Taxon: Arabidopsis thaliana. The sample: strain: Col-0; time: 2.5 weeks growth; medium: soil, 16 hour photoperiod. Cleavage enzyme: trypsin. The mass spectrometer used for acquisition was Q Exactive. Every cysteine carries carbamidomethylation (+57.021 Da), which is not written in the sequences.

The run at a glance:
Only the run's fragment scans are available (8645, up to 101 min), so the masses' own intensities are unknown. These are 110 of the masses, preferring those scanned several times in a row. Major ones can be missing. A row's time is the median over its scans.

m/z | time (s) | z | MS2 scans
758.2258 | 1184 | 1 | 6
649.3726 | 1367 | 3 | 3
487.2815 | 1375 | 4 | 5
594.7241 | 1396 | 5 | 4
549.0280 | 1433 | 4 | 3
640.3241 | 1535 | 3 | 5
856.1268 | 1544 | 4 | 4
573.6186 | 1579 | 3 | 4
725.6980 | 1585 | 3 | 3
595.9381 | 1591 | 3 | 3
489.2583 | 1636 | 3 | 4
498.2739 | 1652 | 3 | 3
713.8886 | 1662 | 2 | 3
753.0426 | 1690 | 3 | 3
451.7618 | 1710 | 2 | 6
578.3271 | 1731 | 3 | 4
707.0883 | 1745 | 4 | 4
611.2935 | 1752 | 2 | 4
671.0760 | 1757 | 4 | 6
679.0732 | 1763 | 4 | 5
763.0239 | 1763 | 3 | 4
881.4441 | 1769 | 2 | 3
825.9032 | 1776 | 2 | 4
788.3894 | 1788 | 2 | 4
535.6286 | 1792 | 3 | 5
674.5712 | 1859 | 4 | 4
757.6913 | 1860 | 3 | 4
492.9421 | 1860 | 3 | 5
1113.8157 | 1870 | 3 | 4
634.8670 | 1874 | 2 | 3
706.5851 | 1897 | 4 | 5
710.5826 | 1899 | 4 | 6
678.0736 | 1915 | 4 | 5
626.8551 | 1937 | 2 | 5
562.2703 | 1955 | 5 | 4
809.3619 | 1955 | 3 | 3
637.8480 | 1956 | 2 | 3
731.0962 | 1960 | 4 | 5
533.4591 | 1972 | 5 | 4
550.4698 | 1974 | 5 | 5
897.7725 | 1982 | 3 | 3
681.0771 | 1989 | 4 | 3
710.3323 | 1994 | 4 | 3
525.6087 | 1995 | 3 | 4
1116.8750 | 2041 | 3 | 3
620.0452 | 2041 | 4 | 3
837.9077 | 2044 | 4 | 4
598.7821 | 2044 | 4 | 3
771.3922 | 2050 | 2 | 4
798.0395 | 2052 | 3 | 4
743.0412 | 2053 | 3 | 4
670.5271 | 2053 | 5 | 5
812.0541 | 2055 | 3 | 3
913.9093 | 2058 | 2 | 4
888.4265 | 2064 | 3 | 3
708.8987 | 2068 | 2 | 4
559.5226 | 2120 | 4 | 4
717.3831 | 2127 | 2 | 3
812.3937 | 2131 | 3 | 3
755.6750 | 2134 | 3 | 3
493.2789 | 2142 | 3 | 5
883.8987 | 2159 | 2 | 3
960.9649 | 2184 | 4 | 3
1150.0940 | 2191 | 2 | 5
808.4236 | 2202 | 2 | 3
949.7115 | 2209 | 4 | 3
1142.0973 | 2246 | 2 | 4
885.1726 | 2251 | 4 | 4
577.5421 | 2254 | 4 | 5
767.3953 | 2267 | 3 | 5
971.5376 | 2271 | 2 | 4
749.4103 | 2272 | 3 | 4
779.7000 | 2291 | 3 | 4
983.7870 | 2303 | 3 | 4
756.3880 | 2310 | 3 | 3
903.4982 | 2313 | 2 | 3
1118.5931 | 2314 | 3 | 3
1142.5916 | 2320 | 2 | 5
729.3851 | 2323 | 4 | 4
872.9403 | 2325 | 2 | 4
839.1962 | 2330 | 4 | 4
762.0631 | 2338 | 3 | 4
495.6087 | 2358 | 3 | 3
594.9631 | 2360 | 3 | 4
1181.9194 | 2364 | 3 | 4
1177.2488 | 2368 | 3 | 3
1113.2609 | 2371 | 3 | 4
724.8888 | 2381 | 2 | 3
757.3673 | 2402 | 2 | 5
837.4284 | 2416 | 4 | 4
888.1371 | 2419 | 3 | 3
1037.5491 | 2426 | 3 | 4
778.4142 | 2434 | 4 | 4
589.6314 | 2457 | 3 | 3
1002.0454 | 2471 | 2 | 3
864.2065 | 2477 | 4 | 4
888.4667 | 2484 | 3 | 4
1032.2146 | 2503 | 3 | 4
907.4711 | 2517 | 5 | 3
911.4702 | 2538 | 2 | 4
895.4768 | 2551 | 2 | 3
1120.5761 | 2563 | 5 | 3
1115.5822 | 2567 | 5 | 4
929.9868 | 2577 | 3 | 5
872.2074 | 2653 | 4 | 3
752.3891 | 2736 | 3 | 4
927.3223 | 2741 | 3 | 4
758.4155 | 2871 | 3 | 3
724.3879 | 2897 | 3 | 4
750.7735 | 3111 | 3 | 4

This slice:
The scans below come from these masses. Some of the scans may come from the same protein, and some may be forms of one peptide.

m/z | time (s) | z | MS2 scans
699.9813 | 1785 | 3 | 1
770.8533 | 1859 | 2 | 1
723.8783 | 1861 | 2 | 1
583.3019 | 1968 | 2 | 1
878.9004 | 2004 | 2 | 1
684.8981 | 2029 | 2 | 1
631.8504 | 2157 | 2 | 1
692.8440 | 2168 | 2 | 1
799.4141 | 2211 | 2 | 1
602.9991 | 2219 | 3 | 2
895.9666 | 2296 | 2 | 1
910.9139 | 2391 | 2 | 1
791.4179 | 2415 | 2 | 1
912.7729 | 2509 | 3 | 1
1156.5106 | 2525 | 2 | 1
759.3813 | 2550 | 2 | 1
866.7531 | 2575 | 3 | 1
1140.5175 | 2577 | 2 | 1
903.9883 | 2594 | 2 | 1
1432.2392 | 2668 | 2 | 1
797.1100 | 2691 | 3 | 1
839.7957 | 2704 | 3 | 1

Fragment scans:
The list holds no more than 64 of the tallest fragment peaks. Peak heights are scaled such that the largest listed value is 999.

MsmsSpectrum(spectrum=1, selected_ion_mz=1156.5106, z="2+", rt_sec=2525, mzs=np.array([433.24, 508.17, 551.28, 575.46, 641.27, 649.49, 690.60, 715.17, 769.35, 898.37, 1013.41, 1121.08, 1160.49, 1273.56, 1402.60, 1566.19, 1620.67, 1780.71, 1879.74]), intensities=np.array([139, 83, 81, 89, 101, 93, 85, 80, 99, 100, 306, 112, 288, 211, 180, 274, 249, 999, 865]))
What each peak is:
| m/z | ion |
|---|---|
| 1780.71 | y_13 |
| 1879.74 | y_14 |
| 1013.41 | y_8 |
| 1160.49 | y_9 |
| 1620.67 | y_12 |
| 1273.56 | y_10 |
| 1402.60 | y_11 |
| 433.24 | b_4 |
| 641.27 | y_5 |
| 898.37 | y_7 |
| 769.35 | y_6 |
First choice: VVSFVCW[+31.9898]ELFDEQSDEYK
Confidence in the match: 90%
Could also be: none
From: Transketolase-1, chloroplastic (TKL-1, Q8RWV0)

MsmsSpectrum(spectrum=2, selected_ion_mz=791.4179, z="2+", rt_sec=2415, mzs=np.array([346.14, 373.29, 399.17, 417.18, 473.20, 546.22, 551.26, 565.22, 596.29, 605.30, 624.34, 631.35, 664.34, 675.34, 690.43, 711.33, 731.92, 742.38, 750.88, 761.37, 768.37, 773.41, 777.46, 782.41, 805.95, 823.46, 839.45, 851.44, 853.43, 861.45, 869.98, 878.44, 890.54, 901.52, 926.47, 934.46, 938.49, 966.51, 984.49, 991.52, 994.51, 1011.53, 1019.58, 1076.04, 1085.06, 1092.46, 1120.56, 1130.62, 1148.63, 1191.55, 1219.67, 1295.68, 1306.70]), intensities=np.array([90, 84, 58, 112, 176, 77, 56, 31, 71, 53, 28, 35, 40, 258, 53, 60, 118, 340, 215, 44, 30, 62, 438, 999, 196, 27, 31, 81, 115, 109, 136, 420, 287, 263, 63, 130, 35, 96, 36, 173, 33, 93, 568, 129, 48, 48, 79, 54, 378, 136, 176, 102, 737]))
What each peak is:
| m/z | ion |
|---|---|
| 782.41 | p-H2O²⁺ |
| 1306.70 | y_12 |
| 1019.58 | y_9 |
| 777.46 | y_7 |
| 1148.63 | y_10 |
| 890.54 | y_8 |
| 1219.67 | y_11 |
| 417.18 | b_4-NH3 |
| 346.14 | b_3-NH3 |
| 546.22 | b_5-NH3 |
| 1130.62 | y_10-H2O |
| 690.43 | y_6 |
| 1092.46 | b_10-H2O |
First choice: QFSAEEISSMVLIK
Confidence in the match: 99%
Could also be: none
From: Heat shock 70 kDa protein 4 (HSP70-4, Q9LHA8)

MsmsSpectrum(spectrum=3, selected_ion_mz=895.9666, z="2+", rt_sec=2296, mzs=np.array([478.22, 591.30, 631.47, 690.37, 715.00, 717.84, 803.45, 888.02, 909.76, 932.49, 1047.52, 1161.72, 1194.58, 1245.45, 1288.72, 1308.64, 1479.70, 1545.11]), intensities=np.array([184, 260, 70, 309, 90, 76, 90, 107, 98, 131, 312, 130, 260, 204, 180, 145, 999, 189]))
What each peak is:
| m/z | ion |
|---|---|
| 1479.70 | y_13 |
| 1047.52 | y_9 |
| 690.37 | y_6 |
| 591.30 | y_5 |
| 1194.58 | y_10 |
| 478.22 | y_4 |
| 1308.64 | y_11 |
| 932.49 | y_8 |
| 803.45 | y_7 |
First choice: VIVGNNFDEIVLDESK
Confidence in the match: 99%
Could also be: none
From: Protein disulfide isomerase-like 1-3 (PDIL1-3, Q8VX13)

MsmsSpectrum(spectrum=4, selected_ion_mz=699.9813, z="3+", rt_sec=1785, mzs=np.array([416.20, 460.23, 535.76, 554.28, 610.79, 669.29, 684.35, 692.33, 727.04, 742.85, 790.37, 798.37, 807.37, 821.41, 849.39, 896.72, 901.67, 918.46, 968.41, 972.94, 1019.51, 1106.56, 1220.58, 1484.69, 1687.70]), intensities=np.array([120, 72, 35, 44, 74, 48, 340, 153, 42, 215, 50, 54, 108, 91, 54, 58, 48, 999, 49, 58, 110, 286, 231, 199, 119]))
What each peak is:
| m/z | ion |
|---|---|
| 918.46 | y_8 |
| 684.35 | y_6 |
| 1106.56 | y_10 |
| 1220.58 | y_11 |
| 742.85 | y_13²⁺ |
| 1484.69 | y_13 |
| 692.33 | y_12²⁺ |
| 1019.51 | y_9 |
| 807.37 | y_14²⁺ |
| 821.41 | y_7 |
| 610.79 | y_11²⁺ |
| 849.39 | y_15-NH3²⁺ |
| 798.37 | y_14-H2O²⁺ |
First choice: GPDNTETYNSTPHGTGFFR
Confidence in the match: 99%
Could also be: none
From: Beta-amylase 2, chloroplastic (BAM2, O65258)

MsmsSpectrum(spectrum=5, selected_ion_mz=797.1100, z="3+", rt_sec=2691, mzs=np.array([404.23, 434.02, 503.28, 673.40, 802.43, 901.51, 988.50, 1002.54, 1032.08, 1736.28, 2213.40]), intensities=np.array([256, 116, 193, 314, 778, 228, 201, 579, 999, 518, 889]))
What each peak is:
| m/z | ion |
|---|---|
| 1032.08 | y_19²⁺ |
| 802.43 | y_8 |
| 1002.54 | y_10 |
| 673.40 | y_7 |
| 901.51 | y_9 |
| 503.28 | y_5 |
First choice: SAPAPLLYKEFGITVEAVVDAAK
Confidence in the match: 90%
Could also be: none
From: Transketolase-1, chloroplastic (TKL-1, Q8RWV0)

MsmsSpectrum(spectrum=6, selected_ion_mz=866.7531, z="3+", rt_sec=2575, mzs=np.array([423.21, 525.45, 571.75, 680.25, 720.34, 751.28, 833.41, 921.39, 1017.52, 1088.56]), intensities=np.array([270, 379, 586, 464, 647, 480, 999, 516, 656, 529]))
What each peak is:
| m/z | ion |
|---|---|
| 833.41 | y_8 |
| 1017.52 | y_10 |
| 1088.56 | y_11 |
| 921.39 | b_9 |
| 751.28 | b_7 |
| 680.25 | b_6 |
First choice: SINPDEAVAYGAAVQAAILSGEGNEK and an aluminium ion in place of three protons (+23.958 Da), position not fixed by the fragments
Confidence in the match: 40%
Could also be: none
From: Heat shock 70 kDa protein 4 (HSP70-4, Q9LHA8) (or a close relative), if the peptide is right

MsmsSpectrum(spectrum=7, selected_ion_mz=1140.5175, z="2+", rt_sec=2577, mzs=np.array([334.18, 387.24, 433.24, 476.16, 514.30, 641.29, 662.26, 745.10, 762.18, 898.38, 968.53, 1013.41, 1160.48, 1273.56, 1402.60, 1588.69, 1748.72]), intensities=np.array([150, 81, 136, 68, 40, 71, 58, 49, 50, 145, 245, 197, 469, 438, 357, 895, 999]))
Compared with scan 1, the neutral mass is about 31.99 Da lighter. Recurring here: scan 1's y_7, y_8, y_9, y_10 and y_11. Moved by the same mass: that scan's y_12 to 1588.69, y_13 to 1748.72.
What each peak is:
| m/z | ion |
|---|---|
| 1748.72 | y_13 |
| 1588.69 | y_12 |
| 1160.48 | y_9 |
| 1273.56 | y_10 |
| 1402.60 | y_11 |
| 1013.41 | y_8 |
| 334.18 | VSF internal |
| 898.38 | y_7 |
| 514.30 | b_5-H2O |
First choice: VVSFVCWELFDEQSDEYK
Confidence in the match: 90%
Could also be: none
From: Transketolase-1, chloroplastic (TKL-1, Q8RWV0)

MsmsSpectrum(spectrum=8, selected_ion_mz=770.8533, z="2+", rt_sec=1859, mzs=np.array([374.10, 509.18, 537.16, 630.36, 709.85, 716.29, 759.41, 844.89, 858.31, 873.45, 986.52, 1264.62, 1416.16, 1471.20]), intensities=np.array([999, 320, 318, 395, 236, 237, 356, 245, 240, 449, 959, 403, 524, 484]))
What each peak is:
| m/z | ion |
|---|---|
| 374.10 | b_3-H2O |
| 986.52 | y_9 |
| 873.45 | y_8 |
| 1264.62 | y_11 |
| 630.36 | y_6 |
| 759.41 | y_7 |
First choice: EM[+15.9949]DYLNEAQNGIK
Confidence in the match: 90%
Could also be: none
From: Uncharacterized aarF domain-containing protein kinase At1g71810, chloroplastic (At1g71810, Q94BU1)

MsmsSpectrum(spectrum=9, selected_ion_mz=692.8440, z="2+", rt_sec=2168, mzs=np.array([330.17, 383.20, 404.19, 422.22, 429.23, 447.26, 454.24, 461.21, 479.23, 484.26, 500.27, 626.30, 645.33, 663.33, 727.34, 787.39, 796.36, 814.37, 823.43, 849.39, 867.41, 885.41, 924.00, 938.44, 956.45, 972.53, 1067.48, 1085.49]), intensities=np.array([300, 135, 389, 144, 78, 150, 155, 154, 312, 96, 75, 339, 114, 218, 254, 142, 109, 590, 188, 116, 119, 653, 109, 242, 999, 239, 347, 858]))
What each peak is:
| m/z | ion |
|---|---|
| 956.45 | y_9 |
| 1085.49 | y_10 |
| 885.41 | y_8 |
| 814.37 | y_7 |
| 1067.48 | y_10-H2O |
| 626.30 | y_5 |
| 479.23 | y_4 |
| 727.34 | y_6 |
| 938.44 | y_9-H2O |
| 867.41 | y_8-H2O |
| 796.36 | y_7-H2O |
| 429.23 | b_4 |
| 500.27 | b_5 |
First choice: VSIEAASTFGW[+31.9898]GK
Confidence in the match: 85%
Could also be: none
From: Transketolase-1, chloroplastic (TKL-1, Q8RWV0)

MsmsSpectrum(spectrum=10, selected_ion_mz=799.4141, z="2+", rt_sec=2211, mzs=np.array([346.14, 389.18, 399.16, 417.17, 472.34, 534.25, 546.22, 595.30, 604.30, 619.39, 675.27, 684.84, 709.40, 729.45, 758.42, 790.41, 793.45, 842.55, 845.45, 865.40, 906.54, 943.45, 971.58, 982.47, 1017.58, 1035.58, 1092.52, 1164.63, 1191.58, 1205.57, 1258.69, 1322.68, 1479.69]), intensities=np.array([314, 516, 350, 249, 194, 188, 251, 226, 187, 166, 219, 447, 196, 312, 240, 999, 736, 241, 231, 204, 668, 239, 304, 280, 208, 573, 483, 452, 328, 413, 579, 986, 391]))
Relative to scan 2, the neutral mass is about 15.99 Da heavier. Shifted by that mass: scan 2's y_7 to 793.45, y_8 to 906.54, y_9 to 1035.58, y_10 to 1164.63, y_12 to 1322.68.
What each peak is:
| m/z | ion |
|---|---|
| 790.41 | p-H2O²⁺ |
| 1322.68 | y_12 |
| 793.45 | y_7 |
| 906.54 | y_8 |
| 1258.69 | y_12-CH4SO |
| 1035.58 | y_9 |
| 1164.63 | y_10 |
| 346.14 | b_3-NH3 |
| 729.45 | y_7-CH4SO |
| 971.58 | y_9-CH4SO |
| 546.22 | b_5-NH3 |
| 417.17 | b_4-NH3 |
| 675.27 | b_6-NH3 |
| 1017.58 | y_9-H2O |
| 472.34 | y_4 |
| 619.39 | y_5 |
First choice: QFSAEEISSM[+15.9949]VLIK
Confidence in the match: 99%
Could also be: none
From: Heat shock 70 kDa protein 4 (HSP70-4, Q9LHA8)

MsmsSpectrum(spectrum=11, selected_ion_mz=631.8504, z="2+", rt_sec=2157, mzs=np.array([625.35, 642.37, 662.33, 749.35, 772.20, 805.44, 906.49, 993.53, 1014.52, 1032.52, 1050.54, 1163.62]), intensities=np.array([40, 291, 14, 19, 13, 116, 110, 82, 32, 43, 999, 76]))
What each peak is:
| m/z | ion |
|---|---|
| 1050.54 | y_9 |
| 642.37 | y_5 |
| 805.44 | y_6 |
| 906.49 | y_7 |
| 993.53 | y_8 |
| 1163.62 | y_10 |
| 1032.52 | y_9-H2O |
| 625.35 | y_5-NH3 |
First choice: VLGSTYPWIAR
Confidence in the match: 99%
Could also be: none
From: Uncharacterized aarF domain-containing protein kinase At1g71810, chloroplastic (At1g71810, Q94BU1)

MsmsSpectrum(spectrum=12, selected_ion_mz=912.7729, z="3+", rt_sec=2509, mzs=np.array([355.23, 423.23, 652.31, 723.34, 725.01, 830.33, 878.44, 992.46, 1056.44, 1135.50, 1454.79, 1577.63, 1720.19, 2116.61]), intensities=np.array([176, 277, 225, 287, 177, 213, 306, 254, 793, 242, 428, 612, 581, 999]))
What each peak is:
| m/z | ion |
|---|---|
| 1056.44 | y_9 |
| 1577.63 | y_13 |
| 723.34 | y_6 |
| 423.23 | y_3 |
| 652.31 | y_5 |
| 830.33 | y_14-NH3²⁺ |
| 355.23 | b_3 |
First choice: QILIDAVVHAVNEDYGEM[+15.9949]ANDFTR
Confidence in the match: 90%
Could also be: none
From: Protein ACTIVITY OF BC1 COMPLEX KINASE 1, chloroplastic (ABC1K1, Q8RWG1)

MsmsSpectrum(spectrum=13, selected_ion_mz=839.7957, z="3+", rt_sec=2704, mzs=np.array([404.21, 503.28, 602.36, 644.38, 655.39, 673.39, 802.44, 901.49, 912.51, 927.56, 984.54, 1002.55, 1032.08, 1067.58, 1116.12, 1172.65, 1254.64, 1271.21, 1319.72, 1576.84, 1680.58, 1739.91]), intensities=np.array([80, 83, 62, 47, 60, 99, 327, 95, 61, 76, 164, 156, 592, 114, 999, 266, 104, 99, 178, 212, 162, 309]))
Compared with scan 5, this peptide measures about 128.06 Da heavier. Recurring here: that scan's y_5, y_7, y_8, y_10 and y_19²⁺.
What each peak is:
| m/z | ion |
|---|---|
| 1116.12 | y_21²⁺ |
| 1032.08 | y_19²⁺ |
| 802.44 | y_8 |
| 1739.91 | y_16 |
| 1172.65 | y_12 |
| 1576.84 | y_15 |
| 1319.72 | y_13 |
| 984.54 | y_10-H2O |
| 1002.55 | y_10 |
| 1067.58 | y_20²⁺ |
| 673.39 | y_7 |
| 901.49 | y_9 |
| 503.28 | y_5 |
| 404.21 | y_4 |
| 602.36 | y_6 |
| 655.39 | y_7-H2O |
First choice: GASAPAPLLYKEFGITVEAVVDAAK
Confidence in the match: 99%
Could also be: none
From: Transketolase-1, chloroplastic (TKL-1, Q8RWV0)

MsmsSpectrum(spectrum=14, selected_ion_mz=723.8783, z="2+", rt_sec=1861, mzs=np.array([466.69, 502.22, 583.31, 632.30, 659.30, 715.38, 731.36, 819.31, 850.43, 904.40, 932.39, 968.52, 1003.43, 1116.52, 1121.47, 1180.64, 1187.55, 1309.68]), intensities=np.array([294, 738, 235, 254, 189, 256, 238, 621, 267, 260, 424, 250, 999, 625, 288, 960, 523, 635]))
What each peak is:
| m/z | ion |
|---|---|
| 1003.43 | b_8 |
| 1180.64 | y_10 |
| 502.22 | b_8²⁺ |
| 1309.68 | y_11 |
| 1116.52 | b_9 |
| 819.31 | b_6 |
| 1187.55 | b_10 |
| 932.39 | b_7 |
| 466.69 | b_7²⁺ |
| 904.40 | a_7 |
First choice: HETCYQIALAIK
Confidence in the match: 99%
Could also be: none
From: 5-methyltetrahydropteroyltriglutamate--homocysteine methyltransferase 1 (MS1, O50008) (or a close relative)

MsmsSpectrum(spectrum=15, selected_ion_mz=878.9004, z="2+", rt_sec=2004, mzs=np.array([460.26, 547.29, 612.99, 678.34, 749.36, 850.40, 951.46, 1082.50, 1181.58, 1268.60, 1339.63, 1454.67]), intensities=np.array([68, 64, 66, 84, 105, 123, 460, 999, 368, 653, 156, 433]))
What each peak is:
| m/z | ion |
|---|---|
| 1082.50 | y_10 |
| 1268.60 | y_12 |
| 951.46 | y_9 |
| 1454.67 | y_14 |
| 1181.58 | y_11 |
| 1339.63 | y_13 |
| 850.40 | y_8 |
| 749.36 | y_7 |
| 678.34 | y_6 |
| 460.26 | y_4 |
| 547.29 | y_5 |
First choice: NSTDASVMTTAMSGVER
Confidence in the match: 99%
Could also be: none
From: Protein ACTIVITY OF BC1 COMPLEX KINASE 1, chloroplastic (ABC1K1, Q8RWG1)

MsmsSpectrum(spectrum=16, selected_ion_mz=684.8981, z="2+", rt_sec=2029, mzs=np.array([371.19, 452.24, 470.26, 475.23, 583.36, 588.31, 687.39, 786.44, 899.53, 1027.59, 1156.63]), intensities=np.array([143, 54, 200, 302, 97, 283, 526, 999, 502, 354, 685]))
What each peak is:
| m/z | ion |
|---|---|
| 786.44 | y_7 |
| 1156.63 | y_10 |
| 687.39 | y_6 |
| 899.53 | y_8 |
| 1027.59 | y_9 |
| 475.23 | y_4 |
| 588.31 | y_5 |
| 470.26 | b_4 |
| 583.36 | b_5 |
First choice: VIEQIVVIGQDR
Confidence in the match: 99%
Could also be: none
From: Long-chain-fatty-acid--[acyl-carrier-protein] ligase AEE15, chloroplastic (AAE15, Q8W471)

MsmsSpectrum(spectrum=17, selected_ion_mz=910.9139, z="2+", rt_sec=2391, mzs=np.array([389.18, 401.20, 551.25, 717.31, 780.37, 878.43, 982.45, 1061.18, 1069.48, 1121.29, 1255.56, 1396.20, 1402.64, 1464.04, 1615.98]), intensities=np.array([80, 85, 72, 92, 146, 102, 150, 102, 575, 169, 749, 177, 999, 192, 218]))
What each peak is:
| m/z | ion |
|---|---|
| 1402.64 | y_12 |
| 1255.56 | y_11 |
| 1069.48 | y_10 |
| 982.45 | y_9 |
| 780.37 | y_7 |
First choice: AM[+15.9949]TVFWSAMAQSMTSR
Confidence in the match: 90%
Could also be: none
From: 5-methyltetrahydropteroyltriglutamate--homocysteine methyltransferase 1 (MS1, O50008)

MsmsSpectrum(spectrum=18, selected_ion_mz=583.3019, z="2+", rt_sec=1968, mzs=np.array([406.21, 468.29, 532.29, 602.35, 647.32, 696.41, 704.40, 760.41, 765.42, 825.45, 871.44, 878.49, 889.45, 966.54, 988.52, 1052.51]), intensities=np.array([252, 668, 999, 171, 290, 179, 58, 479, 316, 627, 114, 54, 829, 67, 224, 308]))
What each peak is:
| m/z | ion |
|---|---|
| 532.29 | y_4 |
| 889.45 | y_7 |
| 468.29 | y_4-CH4SO |
| 825.45 | y_7-CH4SO |
| 760.41 | y_6 |
| 1052.51 | y_8 |
| 647.32 | y_5 |
| 988.52 | y_8-CH4SO |
| 696.41 | y_6-CH4SO |
| 871.44 | y_7-H2O |
First choice: IYEIDPM[+15.9949]LR
Confidence in the match: 99%
Could also be: none
From: 1,4-alpha-glucan-branching enzyme 2-2, chloroplastic/amyloplastic (SBE2.2, Q9LZS3)

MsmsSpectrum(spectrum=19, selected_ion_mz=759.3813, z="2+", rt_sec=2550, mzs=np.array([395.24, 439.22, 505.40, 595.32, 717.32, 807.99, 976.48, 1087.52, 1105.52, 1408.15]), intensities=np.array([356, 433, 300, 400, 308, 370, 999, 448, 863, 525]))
What each peak is:
| m/z | ion |
|---|---|
| 976.48 | y_8 |
| 1105.52 | y_9 |
| 1087.52 | y_9-H2O |
| 439.22 | y_3 |
| 595.32 | y_5 |
First choice: EGLLEAFYGVYEK
Confidence in the match: 90%
Could also be: none
From: Protein ACTIVITY OF BC1 COMPLEX KINASE 8, chloroplastic (ABC1K8, Q93Y08)

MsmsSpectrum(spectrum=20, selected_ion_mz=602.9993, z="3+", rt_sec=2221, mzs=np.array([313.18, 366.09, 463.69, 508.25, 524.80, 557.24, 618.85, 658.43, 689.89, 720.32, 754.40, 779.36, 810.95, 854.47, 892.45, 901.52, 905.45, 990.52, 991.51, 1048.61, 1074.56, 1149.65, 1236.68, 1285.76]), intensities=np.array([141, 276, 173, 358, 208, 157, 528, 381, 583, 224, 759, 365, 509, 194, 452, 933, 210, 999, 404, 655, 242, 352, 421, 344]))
Compared with scan 9, the neutral mass is about 422.30 Da heavier. Moved by the same mass: that scan's y_4 to 901.52 (y_9 here), y_5 to 1048.61 (y_10 here), y_6 to 1149.65 (y_11 here), y_7 to 1236.68 (y_12 here).
What each peak is:
| m/z | ion |
|---|---|
| 901.52 | y_9 |
| 754.40 | y_15²⁺ |
| 1048.61 | y_10 |
| 689.89 | y_14²⁺ |
| 618.85 | y_12²⁺ |
| 810.95 | y_16²⁺ |
| 1236.68 | y_12 |
| 658.43 | y_7 |
| 1149.65 | y_11 |
| 524.80 | y_10²⁺ |
| 854.47 | y_17²⁺ |
First choice: VSIEAASTFGWGKIVGGK
Confidence in the match: 99%
Could also be: none
From: Transketolase-1, chloroplastic (TKL-1, Q8RWV0)

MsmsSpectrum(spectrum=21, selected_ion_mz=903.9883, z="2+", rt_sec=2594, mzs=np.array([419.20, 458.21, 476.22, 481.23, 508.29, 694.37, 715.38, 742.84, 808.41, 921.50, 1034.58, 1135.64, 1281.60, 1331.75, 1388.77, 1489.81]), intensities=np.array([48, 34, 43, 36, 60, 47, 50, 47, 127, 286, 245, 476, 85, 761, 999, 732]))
What each peak is:
| m/z | ion |
|---|---|
| 1388.77 | y_12 |
| 1331.75 | y_11 |
| 1489.81 | y_13 |
| 1135.64 | y_9 |
| 921.50 | y_7 |
| 1034.58 | y_8 |
| 808.41 | y_6 |
| 508.29 | y_4 |
| 419.20 | b_4 |
| 694.37 | y_5 |
| 476.22 | b_5 |
| 458.21 | b_5-H2O |
First choice: GM[+15.9949]LTGPVTILNWSFVR
Confidence in the match: 99%
Could also be: none
From: 5-methyltetrahydropteroyltriglutamate--homocysteine methyltransferase 1 (MS1, O50008) (or a close relative)

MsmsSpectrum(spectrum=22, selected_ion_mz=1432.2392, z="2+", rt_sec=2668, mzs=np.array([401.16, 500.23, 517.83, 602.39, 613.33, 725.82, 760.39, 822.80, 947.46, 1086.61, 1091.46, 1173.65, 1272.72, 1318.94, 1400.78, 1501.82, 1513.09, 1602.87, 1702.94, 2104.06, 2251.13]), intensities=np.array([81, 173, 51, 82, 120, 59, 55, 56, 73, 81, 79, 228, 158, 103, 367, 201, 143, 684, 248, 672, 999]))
What each peak is:
| m/z | ion |
|---|---|
| 2251.13 | y_22 |
| 1602.87 | y_16 |
| 2104.06 | y_21 |
| 1400.78 | y_14 |
| 1173.65 | y_11 |
| 1501.82 | y_15 |
| 500.23 | b_5 |
| 1272.72 | y_12 |
| 613.33 | b_6 |
| 602.39 | y_6 |
| 1086.61 | y_10 |
| 760.39 | b_7 |
First choice: AAEEVIFGESEVTTGAVSDLQQITGLAK
Confidence in the match: 90%
Could also be: none
From: ATP-dependent zinc metalloprotease FTSH 8, chloroplastic (FTSH8, Q8W585)

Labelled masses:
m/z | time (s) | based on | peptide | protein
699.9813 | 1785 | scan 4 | GPDNTETYNSTPHGTGFFR | BAM2
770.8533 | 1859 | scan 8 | EM[+15.9949]DYLNEAQNGIK | At1g71810
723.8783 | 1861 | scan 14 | HETCYQIALAIK | MS1 (or a close relative)
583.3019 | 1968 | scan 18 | IYEIDPM[+15.9949]LR | SBE2.2
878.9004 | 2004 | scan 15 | NSTDASVMTTAMSGVER | ABC1K1
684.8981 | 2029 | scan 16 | VIEQIVVIGQDR | AAE15
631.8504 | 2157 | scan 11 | VLGSTYPWIAR | At1g71810
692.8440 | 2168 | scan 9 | VSIEAASTFGW[+31.9898]GK | TKL-1
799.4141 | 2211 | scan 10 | QFSAEEISSM[+15.9949]VLIK | HSP70-4
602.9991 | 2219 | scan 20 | VSIEAASTFGWGKIVGGK | TKL-1
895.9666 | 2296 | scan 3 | VIVGNNFDEIVLDESK | PDIL1-3
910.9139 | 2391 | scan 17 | AM[+15.9949]TVFWSAMAQSMTSR | MS1
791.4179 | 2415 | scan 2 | QFSAEEISSMVLIK | HSP70-4
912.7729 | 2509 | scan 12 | QILIDAVVHAVNEDYGEM[+15.9949]ANDFTR | ABC1K1
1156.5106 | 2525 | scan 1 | VVSFVCW[+31.9898]ELFDEQSDEYK | TKL-1
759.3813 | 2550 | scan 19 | EGLLEAFYGVYEK | ABC1K8
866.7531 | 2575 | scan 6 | SINPDEAVAYGAAVQAAILSGEGNEK + an aluminium ion in place of three protons (+23.958 Da) (site open) (only a guess) | HSP70-4 (or a close relative), if the peptide is right
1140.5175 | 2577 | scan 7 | VVSFVCWELFDEQSDEYK | TKL-1
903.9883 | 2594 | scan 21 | GM[+15.9949]LTGPVTILNWSFVR | MS1 (or a close relative)
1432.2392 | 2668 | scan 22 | AAEEVIFGESEVTTGAVSDLQQITGLAK | FTSH8
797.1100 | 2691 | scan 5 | SAPAPLLYKEFGITVEAVVDAAK | TKL-1
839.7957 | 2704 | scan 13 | GASAPAPLLYKEFGITVEAVVDAAK | TKL-1

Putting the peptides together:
- Scans 1, 5, 7, 9, 13 and 20: 5 peptides of Transketolase-1, chloroplastic (TKL-1, Q8RWV0). These scans cover residues 658-675, 687-704 and 714-738 of its 741 residues.
- Scans 8 and 11: 2 peptides of Uncharacterized aarF domain-containing protein kinase At1g71810, chloroplastic (At1g71810, Q94BU1). These scans cover residues 266-278 and 476-486 of its 692 residues.
- Scans 12 and 15: 2 peptides of Protein ACTIVITY OF BC1 COMPLEX KINASE 1, chloroplastic (ABC1K1, Q8RWG1). These scans cover residues 70-86 and 431-454 of its 682 residues.
- Scans 14, 17 and 21: 3 peptides of 5-methyltetrahydropteroyltriglutamate--homocysteine methyltransferase 1 (MS1, O50008). These scans cover residues 537-552, 556-571 and 577-588 of its 765 residues. 2 of the peptides could also come from a close relative.